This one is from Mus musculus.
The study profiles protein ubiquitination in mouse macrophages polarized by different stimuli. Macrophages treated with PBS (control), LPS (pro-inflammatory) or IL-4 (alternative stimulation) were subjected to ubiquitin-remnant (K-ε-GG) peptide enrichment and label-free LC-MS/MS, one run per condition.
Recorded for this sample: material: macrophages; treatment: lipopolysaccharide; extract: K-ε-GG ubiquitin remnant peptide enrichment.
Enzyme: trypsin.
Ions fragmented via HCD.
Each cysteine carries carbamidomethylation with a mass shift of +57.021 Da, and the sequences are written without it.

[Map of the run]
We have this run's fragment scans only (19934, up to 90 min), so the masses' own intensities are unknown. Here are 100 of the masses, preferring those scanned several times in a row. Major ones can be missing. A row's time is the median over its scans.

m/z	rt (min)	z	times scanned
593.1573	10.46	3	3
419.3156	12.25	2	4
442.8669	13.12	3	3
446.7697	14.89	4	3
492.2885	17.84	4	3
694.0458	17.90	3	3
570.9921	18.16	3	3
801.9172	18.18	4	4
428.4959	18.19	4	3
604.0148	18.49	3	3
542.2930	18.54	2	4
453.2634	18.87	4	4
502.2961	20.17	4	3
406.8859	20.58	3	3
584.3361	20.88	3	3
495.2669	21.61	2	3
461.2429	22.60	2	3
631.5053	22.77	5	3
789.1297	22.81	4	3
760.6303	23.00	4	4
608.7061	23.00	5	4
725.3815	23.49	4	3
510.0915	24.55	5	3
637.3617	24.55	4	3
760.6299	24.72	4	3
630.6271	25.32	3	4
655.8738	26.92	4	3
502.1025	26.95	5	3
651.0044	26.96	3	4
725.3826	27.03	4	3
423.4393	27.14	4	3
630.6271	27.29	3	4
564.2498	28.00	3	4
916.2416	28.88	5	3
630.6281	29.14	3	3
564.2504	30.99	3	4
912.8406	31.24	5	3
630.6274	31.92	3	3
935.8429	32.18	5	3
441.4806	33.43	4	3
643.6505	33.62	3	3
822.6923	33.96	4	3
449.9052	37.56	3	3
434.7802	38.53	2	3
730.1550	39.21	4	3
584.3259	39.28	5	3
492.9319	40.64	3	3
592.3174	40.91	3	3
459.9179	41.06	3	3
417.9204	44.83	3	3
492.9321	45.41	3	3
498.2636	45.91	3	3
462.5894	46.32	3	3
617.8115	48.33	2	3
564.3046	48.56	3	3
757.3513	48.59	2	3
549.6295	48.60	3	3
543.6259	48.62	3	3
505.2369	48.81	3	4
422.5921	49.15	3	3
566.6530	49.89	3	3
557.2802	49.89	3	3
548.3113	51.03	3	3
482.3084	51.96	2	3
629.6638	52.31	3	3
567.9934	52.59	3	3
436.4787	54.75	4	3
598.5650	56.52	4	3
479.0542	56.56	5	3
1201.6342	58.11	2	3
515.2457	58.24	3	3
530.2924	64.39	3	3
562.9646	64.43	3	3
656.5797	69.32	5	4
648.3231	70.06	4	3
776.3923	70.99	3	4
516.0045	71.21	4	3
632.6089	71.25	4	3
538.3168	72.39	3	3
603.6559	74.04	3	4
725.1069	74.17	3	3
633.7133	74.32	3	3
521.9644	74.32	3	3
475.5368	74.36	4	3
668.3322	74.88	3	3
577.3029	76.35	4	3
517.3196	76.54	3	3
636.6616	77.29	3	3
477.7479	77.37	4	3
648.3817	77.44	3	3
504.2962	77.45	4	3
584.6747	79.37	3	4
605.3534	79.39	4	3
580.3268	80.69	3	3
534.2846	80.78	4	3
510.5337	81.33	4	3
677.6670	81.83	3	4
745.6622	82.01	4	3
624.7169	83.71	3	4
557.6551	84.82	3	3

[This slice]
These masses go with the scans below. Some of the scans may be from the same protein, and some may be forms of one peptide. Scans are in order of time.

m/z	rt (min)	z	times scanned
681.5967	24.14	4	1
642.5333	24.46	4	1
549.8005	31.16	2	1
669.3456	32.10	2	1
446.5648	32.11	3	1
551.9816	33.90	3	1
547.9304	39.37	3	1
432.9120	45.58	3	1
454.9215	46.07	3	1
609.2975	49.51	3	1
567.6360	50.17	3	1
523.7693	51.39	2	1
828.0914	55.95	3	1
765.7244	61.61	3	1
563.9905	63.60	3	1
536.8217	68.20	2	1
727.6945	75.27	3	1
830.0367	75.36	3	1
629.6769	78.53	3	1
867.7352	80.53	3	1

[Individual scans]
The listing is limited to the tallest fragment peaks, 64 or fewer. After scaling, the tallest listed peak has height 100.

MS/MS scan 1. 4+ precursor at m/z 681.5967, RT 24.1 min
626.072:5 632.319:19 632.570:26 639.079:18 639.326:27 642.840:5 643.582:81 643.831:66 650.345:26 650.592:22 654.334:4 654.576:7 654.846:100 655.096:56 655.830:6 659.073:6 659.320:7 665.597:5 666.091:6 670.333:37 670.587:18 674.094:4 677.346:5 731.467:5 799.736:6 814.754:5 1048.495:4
Matches: no peptide assigned

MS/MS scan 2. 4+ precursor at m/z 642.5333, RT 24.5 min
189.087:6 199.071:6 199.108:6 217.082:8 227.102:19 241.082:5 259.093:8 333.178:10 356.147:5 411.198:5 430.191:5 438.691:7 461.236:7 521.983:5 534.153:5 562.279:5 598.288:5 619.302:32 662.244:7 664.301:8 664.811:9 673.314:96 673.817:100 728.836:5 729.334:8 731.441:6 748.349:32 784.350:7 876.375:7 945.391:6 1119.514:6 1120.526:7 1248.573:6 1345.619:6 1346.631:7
Matches:
* LKECEDTSEEPEEK[GG]EGTQGEK picked at isotope +1 | high
Protein: Large neutral amino acids transporter small subunit 4 (Slc43a2, Q8CGA3)
Labelled peaks:
  333.18 y3 +GEK
  461.24 y4 +Q
  562.28 y5 +T
  619.30 y6 +G
  748.35 y7 +E
  1119.51 y9 +EK[GG]
  1248.57 y10 +E
  1345.62 y11 +P
  673.31 y11^2
  876.38 b7
  438.69 b7^2
  664.30 y11-H2O^2
  664.81 y11-NH3^2
  728.84 y12-H2O^2
  729.33 y12-NH3^2
  945.39 b8-H2O
  189.09 internal TS
  199.07 internal DT-H2O
  199.11 internal EP-CO
  217.08 internal DT
  227.10 internal EP
  241.08 internal EE-H2O
  259.09 internal EE
  356.15 internal EEP
  534.15 internal ECED
  784.35 internal PEEK[GG]EG
  673.82 y11^2 isotope
  1120.53 y9 isotope
  1346.63 y11 isotope

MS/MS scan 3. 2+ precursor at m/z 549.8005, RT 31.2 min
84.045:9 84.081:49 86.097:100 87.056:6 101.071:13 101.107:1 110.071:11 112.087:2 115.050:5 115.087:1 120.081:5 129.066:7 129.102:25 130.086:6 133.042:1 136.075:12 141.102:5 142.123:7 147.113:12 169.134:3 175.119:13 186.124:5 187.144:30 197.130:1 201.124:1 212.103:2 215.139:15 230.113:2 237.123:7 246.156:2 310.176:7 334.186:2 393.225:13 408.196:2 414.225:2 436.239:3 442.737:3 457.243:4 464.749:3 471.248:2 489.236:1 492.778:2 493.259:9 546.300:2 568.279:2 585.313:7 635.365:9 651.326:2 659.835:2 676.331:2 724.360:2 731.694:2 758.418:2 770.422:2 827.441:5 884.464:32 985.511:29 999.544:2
Matches:
* ITGK[GG]QFYK | very high
Protein: Large neutral amino acids transporter small subunit 4 (Slc43a2, Q8CGA3)
Labelled peaks:
  147.11 y1 +K
  310.18 y2 +Y
  457.24 y3 +F
  827.44 y5 +K[GG]Q
  414.23 y5^2
  884.46 y6 +G
  442.74 y6^2
  985.51 y7 +T
  493.26 y7^2
  215.14 b2 +IT
  129.10 y1-H2O
  130.09 y1-NH3
  568.28 y4-NH3
  197.13 b2-H2O
  187.14 a2
  84.05 imm Q-NH3
  84.08 imm K-NH3
  86.10 imm L/I
  101.07 imm Q
  101.11 imm K
  120.08 imm F
  136.08 imm Y

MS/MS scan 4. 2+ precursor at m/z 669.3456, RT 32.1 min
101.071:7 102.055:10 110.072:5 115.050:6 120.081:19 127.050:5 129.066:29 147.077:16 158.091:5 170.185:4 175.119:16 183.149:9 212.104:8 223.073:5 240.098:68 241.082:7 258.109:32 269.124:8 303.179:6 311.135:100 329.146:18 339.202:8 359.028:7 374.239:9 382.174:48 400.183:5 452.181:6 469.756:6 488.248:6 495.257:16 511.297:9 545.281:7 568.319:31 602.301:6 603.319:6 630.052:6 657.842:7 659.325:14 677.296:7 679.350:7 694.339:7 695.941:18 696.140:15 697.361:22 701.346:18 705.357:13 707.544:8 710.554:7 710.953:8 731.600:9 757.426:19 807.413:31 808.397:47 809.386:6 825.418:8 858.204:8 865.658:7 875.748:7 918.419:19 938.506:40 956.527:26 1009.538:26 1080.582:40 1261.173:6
Matches:
* EQAALQEGHK[GG]L | very high
Protein: Large neutral amino acids transporter small subunit 4 (Slc43a2, Q8CGA3)
Labelled peaks:
  374.24 y2 +K[GG]L
  511.30 y3 +H
  568.32 y4 +G
  697.36 y5 +E
  825.42 y6 +Q
  938.51 y7 +L
  469.76 y7^2
  1009.54 y8 +A
  1080.58 y9 +A
  258.11 b2 +EQ
  329.15 b3 +A
  400.18 b4 +A
  679.35 y5-H2O
  807.41 y6-H2O
  808.40 y6-NH3
  240.10 b2-H2O
  241.08 b2-NH3
  311.14 b3-H2O
  382.17 b4-H2O
  495.26 b5-H2O
  809.39 b8-H2O
  102.06 a1
  101.07 imm Q
  110.07 imm H

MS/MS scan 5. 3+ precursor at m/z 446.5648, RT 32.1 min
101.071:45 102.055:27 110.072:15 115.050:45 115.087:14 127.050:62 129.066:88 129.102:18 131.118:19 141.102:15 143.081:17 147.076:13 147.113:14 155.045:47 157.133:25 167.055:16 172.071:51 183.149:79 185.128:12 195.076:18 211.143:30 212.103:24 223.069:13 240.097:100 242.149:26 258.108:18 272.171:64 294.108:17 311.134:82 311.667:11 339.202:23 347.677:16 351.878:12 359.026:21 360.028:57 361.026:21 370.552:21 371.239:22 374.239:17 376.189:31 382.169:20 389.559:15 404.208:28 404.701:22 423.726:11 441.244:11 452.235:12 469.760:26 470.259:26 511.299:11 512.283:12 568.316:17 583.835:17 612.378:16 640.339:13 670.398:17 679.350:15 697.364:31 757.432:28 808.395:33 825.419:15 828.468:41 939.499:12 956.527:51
The same neutral mass as scan 4, in a different charge state and at about the same time. Recurring here: that scan's b2, y2, y3, y4, y5, y6 and y7^2.
Matches:
* EQAALQEGHK[GG]L | very high
Protein: Large neutral amino acids transporter small subunit 4 (Slc43a2, Q8CGA3)
Labelled peaks:
  374.24 y2 +K[GG]L
  511.30 y3 +H
  568.32 y4 +G
  697.36 y5 +E
  825.42 y6 +Q
  469.76 y7^2 +L
  258.11 b2 +EQ
  679.35 y5-H2O
  808.40 y6-NH3
  404.21 y6-H2O^2
  404.70 y6-NH3^2
  240.10 b2-H2O
  311.13 b3-H2O
  382.17 b4-H2O
  102.06 a1
  101.07 imm Q
  110.07 imm H
  470.26 y7^2 isotope

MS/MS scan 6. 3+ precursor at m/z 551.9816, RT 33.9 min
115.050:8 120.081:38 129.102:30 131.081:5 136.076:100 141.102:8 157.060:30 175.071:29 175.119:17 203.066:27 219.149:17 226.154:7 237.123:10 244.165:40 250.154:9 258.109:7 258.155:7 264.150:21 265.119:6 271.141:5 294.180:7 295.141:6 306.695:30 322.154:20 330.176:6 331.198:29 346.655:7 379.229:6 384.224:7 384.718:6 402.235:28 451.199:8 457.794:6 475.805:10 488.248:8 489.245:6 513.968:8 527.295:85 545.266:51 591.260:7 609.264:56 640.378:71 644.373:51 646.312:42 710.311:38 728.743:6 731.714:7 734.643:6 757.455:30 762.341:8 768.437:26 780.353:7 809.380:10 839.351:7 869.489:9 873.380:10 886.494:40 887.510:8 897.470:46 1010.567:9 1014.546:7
Matches:
* IRQEIQELK[GG]ASPK | very high
Protein: Vacuolar protein sorting-associated protein 11 homolog (Vps11, Q91W86)
Labelled peaks:
  244.17 y2 +PK
  331.20 y3 +S
  402.24 y4 +A
  644.37 y5 +K[GG]
  757.46 y6 +L
  379.23 y6^2
  886.49 y7 +E
  527.30 b4
  264.15 b4^2
  640.38 b5 +I
  768.44 b6 +Q
  384.72 b6^2
  897.47 b7 +E
  1010.57 b8 +L
  129.10 y1-H2O
  226.15 y2-H2O
  384.22 y4-H2O
  869.49 a7
  258.11 internal QE

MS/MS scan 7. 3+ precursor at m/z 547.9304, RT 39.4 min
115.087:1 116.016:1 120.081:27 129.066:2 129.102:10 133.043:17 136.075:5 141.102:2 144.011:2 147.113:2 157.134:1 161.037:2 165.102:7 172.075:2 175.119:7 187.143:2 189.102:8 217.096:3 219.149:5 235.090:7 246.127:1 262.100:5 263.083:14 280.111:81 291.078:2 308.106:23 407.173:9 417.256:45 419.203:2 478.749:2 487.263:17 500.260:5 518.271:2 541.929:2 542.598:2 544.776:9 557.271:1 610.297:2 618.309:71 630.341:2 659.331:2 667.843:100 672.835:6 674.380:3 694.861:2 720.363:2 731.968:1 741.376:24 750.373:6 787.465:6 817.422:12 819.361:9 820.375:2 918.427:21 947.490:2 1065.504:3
Matches:
* CFVFDRPTSDK[GG]R | very high
Protein: Guanylate-binding protein 3 (Gbp3, Q61107)
Labelled peaks:
  175.12 y1 +R
  417.26 y2 +K[GG]
  720.36 y5 +TSD
  817.42 y6 +P
  487.26 y7^2 +R
  544.78 y8^2 +D
  618.31 y9^2 +F
  667.84 y10^2 +V
  741.38 y11^2 +F
  308.11 b2 +CF
  407.17 b3 +V
  478.75 y7-NH3^2
  659.33 y10-NH3^2
  133.04 a1
  280.11 a2
  541.93 p-H2O^3
  419.20 internal FDR
  518.27 internal VFDR
  120.08 imm F

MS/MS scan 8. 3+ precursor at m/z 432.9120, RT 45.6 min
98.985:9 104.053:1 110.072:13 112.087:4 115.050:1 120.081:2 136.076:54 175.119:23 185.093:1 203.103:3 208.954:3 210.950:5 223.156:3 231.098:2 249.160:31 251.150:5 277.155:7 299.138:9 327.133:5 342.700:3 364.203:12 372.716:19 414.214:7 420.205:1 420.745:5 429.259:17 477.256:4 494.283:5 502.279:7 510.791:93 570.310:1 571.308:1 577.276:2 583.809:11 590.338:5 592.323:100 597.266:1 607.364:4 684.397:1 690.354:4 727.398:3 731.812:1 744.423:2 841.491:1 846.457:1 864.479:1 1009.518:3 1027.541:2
Matches:
* IYYLHIYRR | very high
Protein: SLAM family member 5 (Cd84, Q18PI6)
Labelled peaks:
  175.12 y1 +R
  494.28 y3 +YR
  607.36 y4 +I
  744.42 y5 +H
  372.72 y5^2
  429.26 y6^2 +L
  510.79 y7^2 +Y
  592.32 y8^2 +Y
  277.16 b2 +IY
  477.26 y3-NH3
  590.34 y4-NH3
  727.40 y5-NH3
  364.20 y5-NH3^2
  420.75 y6-NH3^2
  502.28 y7-NH3^2
  583.81 y8-NH3^2
  249.16 a2
  223.16 internal LH-CO
  251.15 internal LH
  299.14 internal YY-CO
  327.13 internal YY
  414.21 internal YLH
  577.28 internal YYLH
  110.07 imm H
  112.09 imm R-NH3
  136.08 imm Y

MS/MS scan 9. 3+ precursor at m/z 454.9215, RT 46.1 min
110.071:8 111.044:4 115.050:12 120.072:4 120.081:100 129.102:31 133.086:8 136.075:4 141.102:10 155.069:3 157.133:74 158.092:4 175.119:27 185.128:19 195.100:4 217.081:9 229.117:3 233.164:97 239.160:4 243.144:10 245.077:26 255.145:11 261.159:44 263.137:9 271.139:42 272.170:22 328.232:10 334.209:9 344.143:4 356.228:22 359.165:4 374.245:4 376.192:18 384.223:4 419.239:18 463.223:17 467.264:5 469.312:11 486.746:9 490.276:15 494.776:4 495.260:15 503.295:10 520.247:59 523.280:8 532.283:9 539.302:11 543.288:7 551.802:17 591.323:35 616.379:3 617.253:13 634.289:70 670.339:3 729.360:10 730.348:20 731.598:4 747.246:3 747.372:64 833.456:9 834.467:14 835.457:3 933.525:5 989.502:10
Matches:
* LFLK[GG]INGSSNR | very high
Protein: Large neutral amino acids transporter small subunit 4 (Slc43a2, Q8CGA3)
Labelled peaks:
  175.12 y1 +R
  376.19 y3 +SN
  463.22 y4 +S
  520.25 y5 +G
  634.29 y6 +N
  747.37 y7 +I
  989.50 y8 +K[GG]
  495.26 y8^2
  551.80 y9^2 +L
  261.16 b2 +LF
  374.25 b3 +L
  616.38 b4 +K[GG]
  158.09 y1-NH3
  359.17 y3-NH3
  729.36 y7-H2O
  730.35 y7-NH3
  486.75 y8-NH3^2
  543.29 y9-NH3^2
  356.23 b3-H2O
  233.16 a2
  469.31 internal LK[GG]I
  503.30 internal FLK[GG]
  120.08 imm F

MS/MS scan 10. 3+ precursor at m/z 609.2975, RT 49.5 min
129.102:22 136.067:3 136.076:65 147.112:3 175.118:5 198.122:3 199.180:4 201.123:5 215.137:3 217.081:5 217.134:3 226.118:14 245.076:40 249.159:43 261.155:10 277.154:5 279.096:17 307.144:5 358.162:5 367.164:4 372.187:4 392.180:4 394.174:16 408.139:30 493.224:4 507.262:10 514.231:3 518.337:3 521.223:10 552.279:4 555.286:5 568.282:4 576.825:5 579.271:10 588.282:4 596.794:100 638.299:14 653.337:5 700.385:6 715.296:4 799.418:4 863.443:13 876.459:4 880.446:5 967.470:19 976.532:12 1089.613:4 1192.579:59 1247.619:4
Matches:
* IYDEIPQSK[GG]MLSCK | very high
Protein: SLAM family member 5 (Cd84, Q18PI6)
Labelled peaks:
  147.11 y1 +K
  307.14 y2 +C
  394.17 y3 +S
  507.26 y4 +L
  638.30 y5 +M
  880.45 y6 +K[GG]
  967.47 y7 +S
  1192.58 y9 +PQ
  596.79 y9^2
  653.34 y10^2 +I
  277.15 b2 +IY
  392.18 b3 +D
  521.22 b4 +E
  129.10 y1-H2O
  588.28 y9-NH3^2
  249.16 a2
  198.12 internal PQ-CO
  201.12 internal LS
  217.08 internal DE-CO
  226.12 internal PQ
  245.08 internal DE
  279.10 internal YD
  358.16 internal DEI
  408.14 internal YDE
  555.29 internal PQSK[GG]
  136.08 imm Y

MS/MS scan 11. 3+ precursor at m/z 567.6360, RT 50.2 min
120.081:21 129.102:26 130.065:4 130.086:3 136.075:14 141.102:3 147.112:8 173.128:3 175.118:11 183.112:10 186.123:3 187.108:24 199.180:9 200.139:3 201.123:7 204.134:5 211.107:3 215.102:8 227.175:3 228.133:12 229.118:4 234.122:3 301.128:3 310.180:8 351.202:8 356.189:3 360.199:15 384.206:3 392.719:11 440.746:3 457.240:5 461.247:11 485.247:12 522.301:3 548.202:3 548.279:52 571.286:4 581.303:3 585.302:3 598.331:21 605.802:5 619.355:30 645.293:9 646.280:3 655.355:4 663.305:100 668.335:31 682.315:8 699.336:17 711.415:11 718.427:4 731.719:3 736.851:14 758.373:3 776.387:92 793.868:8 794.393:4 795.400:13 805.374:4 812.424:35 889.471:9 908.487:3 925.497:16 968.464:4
Matches:
* DVK[GG]GANLLIDSTGQR | very high
Protein: Mitogen-activated protein kinase kinase kinase 1 (Map3k1, P53349)
Labelled peaks:
  175.12 y1 +R
  360.20 y3 +GQ
  461.25 y4 +T
  548.28 y5 +S
  663.31 y6 +D
  776.39 y7 +I
  889.47 y8 +L
  215.10 b2 +DV
  457.24 b3 +K[GG]
  585.30 b5 +GA
  699.34 b6 +N
  812.42 b7 +L
  645.29 y6-H2O
  646.28 y6-NH3
  758.37 y7-H2O
  682.32 b6-NH3
  795.40 b7-NH3
  908.49 b8-NH3
  187.11 a2
  199.18 internal LL-CO
  200.14 internal NL-CO
  201.12 internal ID-CO
  227.18 internal LL
  228.13 internal NL
  229.12 internal ID
  485.25 internal K[GG]GAN

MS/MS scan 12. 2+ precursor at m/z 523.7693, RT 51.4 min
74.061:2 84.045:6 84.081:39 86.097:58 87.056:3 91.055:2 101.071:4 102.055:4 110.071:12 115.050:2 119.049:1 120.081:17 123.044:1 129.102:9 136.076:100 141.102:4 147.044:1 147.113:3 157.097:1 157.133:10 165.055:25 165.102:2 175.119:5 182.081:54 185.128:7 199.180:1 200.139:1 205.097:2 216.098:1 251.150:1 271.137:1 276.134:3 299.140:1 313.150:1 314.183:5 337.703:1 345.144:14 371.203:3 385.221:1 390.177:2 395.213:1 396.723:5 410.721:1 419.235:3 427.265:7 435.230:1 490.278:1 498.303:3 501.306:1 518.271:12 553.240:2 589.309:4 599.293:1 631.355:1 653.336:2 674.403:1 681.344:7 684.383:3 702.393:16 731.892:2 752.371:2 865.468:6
Matches: no peptide assigned

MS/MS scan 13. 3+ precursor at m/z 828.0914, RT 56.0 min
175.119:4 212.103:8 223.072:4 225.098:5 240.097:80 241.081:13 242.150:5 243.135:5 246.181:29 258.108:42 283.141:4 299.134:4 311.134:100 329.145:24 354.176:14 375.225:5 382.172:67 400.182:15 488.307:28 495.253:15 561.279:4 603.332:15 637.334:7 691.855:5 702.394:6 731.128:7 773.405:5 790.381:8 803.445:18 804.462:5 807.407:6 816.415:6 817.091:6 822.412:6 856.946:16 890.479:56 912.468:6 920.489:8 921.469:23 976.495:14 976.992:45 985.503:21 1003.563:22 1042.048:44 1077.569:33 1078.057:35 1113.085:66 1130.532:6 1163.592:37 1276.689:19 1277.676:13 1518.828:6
Against scan 4, this peptide measures about 1144.58 Da heavier. Recurring here: scan 4's b2, b3 and b4. Shifted by that mass, divided by the ion's charge: scan 4's y2 to 1518.83 (y12 here), y7^2 to 1042.05 (y17^2 here).
Matches:
* EQAALQEGHK[GG]LCLSTVDLEVK | very high
Protein: Large neutral amino acids transporter small subunit 4 (Slc43a2, Q8CGA3)
Labelled peaks:
  246.18 y2 +VK
  375.23 y3 +E
  488.31 y4 +L
  603.33 y5 +D
  702.39 y6 +V
  803.45 y7 +T
  890.48 y8 +S
  1003.56 y9 +L
  1163.59 y10 +C
  1276.69 y11 +L
  1518.83 y12 +K[GG]
  856.95 y14^2 +GH
  921.47 y15^2 +E
  985.50 y16^2 +Q
  1042.05 y17^2 +L
  1077.57 y18^2 +A
  1113.09 y19^2 +A
  258.11 b2 +EQ
  329.15 b3 +A
  400.18 b4 +A
  912.47 y15-H2O^2
  976.50 y16-H2O^2
  976.99 y16-NH3^2
  240.10 b2-H2O
  241.08 b2-NH3
  311.13 b3-H2O
  382.17 b4-H2O
  495.25 b5-H2O
  822.41 p-NH3^3
  242.15 internal LQ
  243.14 internal LE

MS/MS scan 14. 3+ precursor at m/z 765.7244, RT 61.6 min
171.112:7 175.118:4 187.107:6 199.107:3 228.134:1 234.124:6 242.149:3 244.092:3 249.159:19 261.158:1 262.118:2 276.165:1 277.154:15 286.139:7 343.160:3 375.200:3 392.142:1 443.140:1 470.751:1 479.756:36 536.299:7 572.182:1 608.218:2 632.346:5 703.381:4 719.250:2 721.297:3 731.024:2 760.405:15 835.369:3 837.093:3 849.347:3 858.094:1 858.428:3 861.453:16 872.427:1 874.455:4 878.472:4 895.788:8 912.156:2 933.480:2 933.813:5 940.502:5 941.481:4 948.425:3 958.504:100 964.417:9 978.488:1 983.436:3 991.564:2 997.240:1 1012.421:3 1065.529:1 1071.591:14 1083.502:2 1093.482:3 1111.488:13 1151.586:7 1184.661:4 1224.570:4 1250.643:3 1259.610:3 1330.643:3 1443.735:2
Matches:
* YLVQDTDEFILPTGANK[GG]TR | very high
Protein: Mitochondrial import inner membrane translocase subunit Tim23 (Timm23, Q9WTQ8)
Labelled peaks:
  175.12 y1 +R
  276.17 y2 +T
  632.35 y4 +NK[GG]
  703.38 y5 +A
  760.41 y6 +G
  861.45 y7 +T
  958.50 y8 +P
  479.76 y8^2
  1071.59 y9 +L
  536.30 y9^2
  1184.66 y10 +I
  277.15 b2 +YL
  835.37 b7
  964.42 b8 +E
  1111.49 b9 +F
  1224.57 b10 +I
  940.50 y8-H2O
  941.48 y8-NH3
  470.75 y8-H2O^2
  1443.74 y12-NH3
  1093.48 b9-H2O
  249.16 a2
  1083.50 a9
  171.11 internal PT-CO
  199.11 internal PT
  228.13 internal VQ
  244.09 internal QD
  261.16 internal FI
  343.16 internal VQD
  392.14 internal DEF

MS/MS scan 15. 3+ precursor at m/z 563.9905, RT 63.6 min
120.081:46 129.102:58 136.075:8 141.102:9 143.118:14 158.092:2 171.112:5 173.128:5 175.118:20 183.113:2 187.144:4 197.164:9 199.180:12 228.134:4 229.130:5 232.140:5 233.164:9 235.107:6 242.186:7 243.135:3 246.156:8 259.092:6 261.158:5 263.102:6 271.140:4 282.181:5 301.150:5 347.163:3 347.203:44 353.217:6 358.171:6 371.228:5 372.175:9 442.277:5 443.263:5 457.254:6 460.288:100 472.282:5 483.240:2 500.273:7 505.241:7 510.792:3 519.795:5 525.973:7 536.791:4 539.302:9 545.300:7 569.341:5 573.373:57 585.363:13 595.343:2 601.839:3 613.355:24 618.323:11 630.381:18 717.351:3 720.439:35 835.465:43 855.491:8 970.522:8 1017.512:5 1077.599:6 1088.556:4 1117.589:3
Matches:
* KIEEIK[GG]DFLLTAR | very high
Protein: Large ribosomal subunit protein eL38 (Rpl38, Q9JJI8)
Labelled peaks:
  175.12 y1 +R
  246.16 y2 +A
  347.20 y3 +T
  460.29 y4 +L
  573.37 y5 +L
  720.44 y6 +F
  835.47 y7 +D
  1077.60 y8 +K[GG]
  539.30 y8^2
  242.19 b2 +KI
  371.23 b3 +E
  500.27 b4 +E
  613.36 b5 +I
  855.49 b6 +K[GG]
  970.52 b7 +D
  1117.59 b8 +F
  158.09 y1-NH3
  229.13 y2-NH3
  442.28 y4-H2O
  443.26 y4-NH3
  353.22 b3-H2O
  483.24 b4-NH3
  595.34 b5-H2O
  585.36 a5
  233.16 internal FL-CO
  235.11 internal DF-CO
  243.14 internal IE
  259.09 internal EE
  261.16 internal FL
  263.10 internal DF
  358.17 internal K[GG]D
  372.18 internal IEE
  505.24 internal K[GG]DF
  618.32 internal IK[GG]DF
  120.08 imm F

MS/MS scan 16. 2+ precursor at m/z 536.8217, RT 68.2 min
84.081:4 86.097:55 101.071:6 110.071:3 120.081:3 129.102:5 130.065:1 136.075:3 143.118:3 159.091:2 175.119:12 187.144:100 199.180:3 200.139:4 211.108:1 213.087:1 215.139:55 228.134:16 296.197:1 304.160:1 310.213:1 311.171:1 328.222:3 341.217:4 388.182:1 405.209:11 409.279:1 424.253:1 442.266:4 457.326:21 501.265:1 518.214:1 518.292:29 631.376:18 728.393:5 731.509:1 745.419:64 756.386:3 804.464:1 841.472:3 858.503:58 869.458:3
Matches:
* TLINILTER | very high
Protein: Annexin A3 (Anxa3, O35639)
Labelled peaks:
  175.12 y1 +R
  304.16 y2 +E
  405.21 y3 +T
  518.29 y4 +L
  631.38 y5 +I
  745.42 y6 +N
  858.50 y7 +I
  215.14 b2 +TL
  328.22 b3 +I
  442.27 b4 +N
  388.18 y3-NH3
  501.27 y4-NH3
  728.39 y6-NH3
  841.47 y7-NH3
  310.21 b3-H2O
  424.25 b4-H2O
  187.14 a2
  200.14 internal IN-CO
  228.13 internal IN
  341.22 internal LIN
  86.10 imm L/I

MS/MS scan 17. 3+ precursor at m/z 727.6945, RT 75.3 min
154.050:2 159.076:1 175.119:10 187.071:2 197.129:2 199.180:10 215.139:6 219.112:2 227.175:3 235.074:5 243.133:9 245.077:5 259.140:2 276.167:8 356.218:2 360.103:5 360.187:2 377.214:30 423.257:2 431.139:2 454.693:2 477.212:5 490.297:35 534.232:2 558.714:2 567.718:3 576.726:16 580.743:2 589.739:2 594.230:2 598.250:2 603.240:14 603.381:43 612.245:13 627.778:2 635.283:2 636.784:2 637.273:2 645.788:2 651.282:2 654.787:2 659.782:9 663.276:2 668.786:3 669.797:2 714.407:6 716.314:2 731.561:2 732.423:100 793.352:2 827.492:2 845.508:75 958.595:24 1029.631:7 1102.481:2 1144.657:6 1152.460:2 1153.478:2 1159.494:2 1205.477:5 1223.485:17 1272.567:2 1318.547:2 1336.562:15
Matches:
* SM[Oxidation]K[GG]GTGTDEDALIEILTTR | very high
Protein: Annexin A3 (Anxa3, O35639)
Labelled peaks:
  175.12 y1 +R
  276.17 y2 +T
  377.21 y3 +T
  490.30 y4 +L
  603.38 y5 +I
  732.42 y6 +E
  845.51 y7 +I
  423.26 y7^2
  958.60 y8 +L
  1029.63 y9 +A
  1144.66 y10 +D
  235.07 b2 +SM[Oxidation]
  477.21 b3 +K[GG]
  534.23 b4 +G
  635.28 b5 +T
  793.35 b7 +GT
  454.69 b8^2 +D
  576.73 b10^2 +ED
  1223.49 b11 +A
  612.25 b11^2
  1336.56 b12 +L
  668.79 b12^2
  259.14 y2-NH3
  360.19 y3-NH3
  714.41 y6-H2O
  827.49 y7-H2O
  567.72 b10-H2O^2
  1205.48 b11-H2O
  603.24 b11-H2O^2
  1272.57 b12-CH4SO
  1318.55 b12-H2O
  659.78 b12-H2O^2
  716.31 b13-H2O^2
  159.08 internal GT
  187.07 internal DA
  197.13 internal LT-H2O
  199.18 internal LI-CO
  215.14 internal LT
  227.18 internal LI
  243.13 internal IE
  245.08 internal DE
  356.22 internal LIE
  360.10 internal DED
  431.14 internal DEDA

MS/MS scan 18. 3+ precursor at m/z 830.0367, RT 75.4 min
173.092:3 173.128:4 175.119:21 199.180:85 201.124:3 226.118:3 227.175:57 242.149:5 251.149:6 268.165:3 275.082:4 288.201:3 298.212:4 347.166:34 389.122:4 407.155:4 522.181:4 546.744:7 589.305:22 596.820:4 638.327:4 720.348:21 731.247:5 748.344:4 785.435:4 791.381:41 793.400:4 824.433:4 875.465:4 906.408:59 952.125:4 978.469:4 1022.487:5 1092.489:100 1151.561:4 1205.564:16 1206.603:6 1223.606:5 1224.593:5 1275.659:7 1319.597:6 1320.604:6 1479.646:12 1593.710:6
Matches:
* LLAGYDDFNCNIWDAMK[GG]GDR | very high
Protein: Guanine nucleotide-binding protein G(I)/G(S)/G(T) subunit beta-2 (Gnb2, P62880)
Labelled peaks:
  175.12 y1 +R
  347.17 y3 +GD
  589.31 y4 +K[GG]
  720.35 y5 +M
  791.38 y6 +A
  906.41 y7 +D
  1092.49 y8 +W
  546.74 y8^2
  1205.56 y9 +I
  1479.65 y11 +CN
  227.18 b2 +LL
  298.21 b3 +A
  748.34 b7
  199.18 a2
  242.15 internal LAG
  275.08 internal NC
  389.12 internal NCN
  407.16 internal AGYD

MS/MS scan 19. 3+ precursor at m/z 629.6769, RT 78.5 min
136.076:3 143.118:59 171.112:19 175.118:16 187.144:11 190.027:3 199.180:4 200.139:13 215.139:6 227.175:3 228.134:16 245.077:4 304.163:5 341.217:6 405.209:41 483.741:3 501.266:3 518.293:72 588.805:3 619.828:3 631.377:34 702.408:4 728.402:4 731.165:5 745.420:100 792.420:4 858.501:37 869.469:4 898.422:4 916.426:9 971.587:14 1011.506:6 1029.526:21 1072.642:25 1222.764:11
Compared with scan 16, the neutral mass is about 814.38 Da heavier. Recurring here: that scan's y1, y2, y3, y4, y5, y6 and y7. Shifted by that mass: scan 16's b2 to 1029.53 (b9 here).
Matches:
* GLGTDEK[GG]TLINILTER | very high
Protein: Annexin A3 (Anxa3, O35639)
Labelled peaks:
  175.12 y1 +R
  304.16 y2 +E
  405.21 y3 +T
  518.29 y4 +L
  631.38 y5 +I
  745.42 y6 +N
  858.50 y7 +I
  971.59 y8 +L
  1072.64 y9 +T
  171.11 b2 +GL
  228.13 b3 +G
  916.43 b8
  1029.53 b9 +L
  501.27 y4-NH3
  728.40 y6-NH3
  898.42 b8-H2O
  1011.51 b9-H2O
  619.83 b11-H2O^2
  143.12 a2
  200.14 a3
  187.14 internal TL-CO
  199.18 internal LI-CO
  215.14 internal TL
  227.18 internal LI
  245.08 internal DE
  341.22 internal LIN

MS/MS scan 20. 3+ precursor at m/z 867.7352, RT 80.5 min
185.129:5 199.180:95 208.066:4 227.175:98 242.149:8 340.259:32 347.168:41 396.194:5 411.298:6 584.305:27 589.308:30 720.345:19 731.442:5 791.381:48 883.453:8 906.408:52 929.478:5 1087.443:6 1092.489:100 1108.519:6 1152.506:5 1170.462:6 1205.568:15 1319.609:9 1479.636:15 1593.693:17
Compared with scan 18, this peptide measures about 113.10 Da heavier. Recurring here: that scan's y3, y4, y5, y6, y7, y8, y9 and y11. Shifted by that mass: scan 18's b3 to 411.30 (b4 here).
Matches:
* LLLAGYDDFNCNIWDAMK[GG]GDR | very high
Protein: Guanine nucleotide-binding protein G(I)/G(S)/G(T) subunit beta-2 (Gnb2, P62880)
Labelled peaks:
  347.17 y3 +GDR
  589.31 y4 +K[GG]
  720.35 y5 +M
  791.38 y6 +A
  396.19 y6^2
  906.41 y7 +D
  1092.49 y8 +W
  1205.57 y9 +I
  1319.61 y10 +N
  1479.64 y11 +C
  1593.69 y12 +N
  227.18 b2 +LL
  340.26 b3 +L
  411.30 b4 +A
  1087.44 y17-NH3^2
  199.18 a2
  185.13 internal LA
  242.15 internal LAG

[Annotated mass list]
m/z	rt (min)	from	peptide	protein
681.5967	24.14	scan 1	unassigned	-
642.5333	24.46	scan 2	LKECEDTSEEPEEK[GG]EGTQGEK picked at isotope +1	Slc43a2
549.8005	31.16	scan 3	ITGK[GG]QFYK	Slc43a2
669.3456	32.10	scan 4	EQAALQEGHK[GG]L	Slc43a2
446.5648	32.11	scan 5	EQAALQEGHK[GG]L	Slc43a2
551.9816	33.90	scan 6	IRQEIQELK[GG]ASPK	Vps11
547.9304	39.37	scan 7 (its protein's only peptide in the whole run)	CFVFDRPTSDK[GG]R	Gbp3 (rests on one peptide)
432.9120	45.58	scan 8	IYYLHIYRR	Cd84
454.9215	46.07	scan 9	LFLK[GG]INGSSNR	Slc43a2
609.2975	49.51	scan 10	IYDEIPQSK[GG]MLSCK	Cd84
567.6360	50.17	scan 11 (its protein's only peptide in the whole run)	DVK[GG]GANLLIDSTGQR	Map3k1 (rests on one peptide)
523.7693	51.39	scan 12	unassigned	-
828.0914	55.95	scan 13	EQAALQEGHK[GG]LCLSTVDLEVK	Slc43a2
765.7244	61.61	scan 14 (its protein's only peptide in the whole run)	YLVQDTDEFILPTGANK[GG]TR	Timm23 (rests on one peptide)
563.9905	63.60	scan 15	KIEEIK[GG]DFLLTAR	Rpl38
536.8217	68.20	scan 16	TLINILTER	Anxa3
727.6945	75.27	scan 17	SM[Oxidation]K[GG]GTGTDEDALIEILTTR	Anxa3
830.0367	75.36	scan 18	LLAGYDDFNCNIWDAMK[GG]GDR	Gnb2
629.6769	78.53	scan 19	GLGTDEK[GG]TLINILTER	Anxa3
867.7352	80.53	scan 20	LLLAGYDDFNCNIWDAMK[GG]GDR	Gnb2

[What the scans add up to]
- Scans 2, 3, 4, 5, 9 and 13: 5 peptides of Large neutral amino acids transporter small subunit 4 (Slc43a2, Q8CGA3). These scans cover residues 257-264, 284-304, 389-409 and 554-564 of its 568 residues.
- Scans 8 and 10: 2 peptides of SLAM family member 5 (Cd84, Q18PI6). These scans cover residues 120-128 and 279-292 of its 329 residues.
- Scans 16, 17 and 19: 3 peptides of Annexin A3 (Anxa3, O35639). These scans cover residues 33-48 and 102-120 of its 323 residues.
- Scans 18 and 20: 2 peptides of Guanine nucleotide-binding protein G(I)/G(S)/G(T) subunit beta-2 (Gnb2, P62880). These scans cover residues 284-304 of its 340 residues.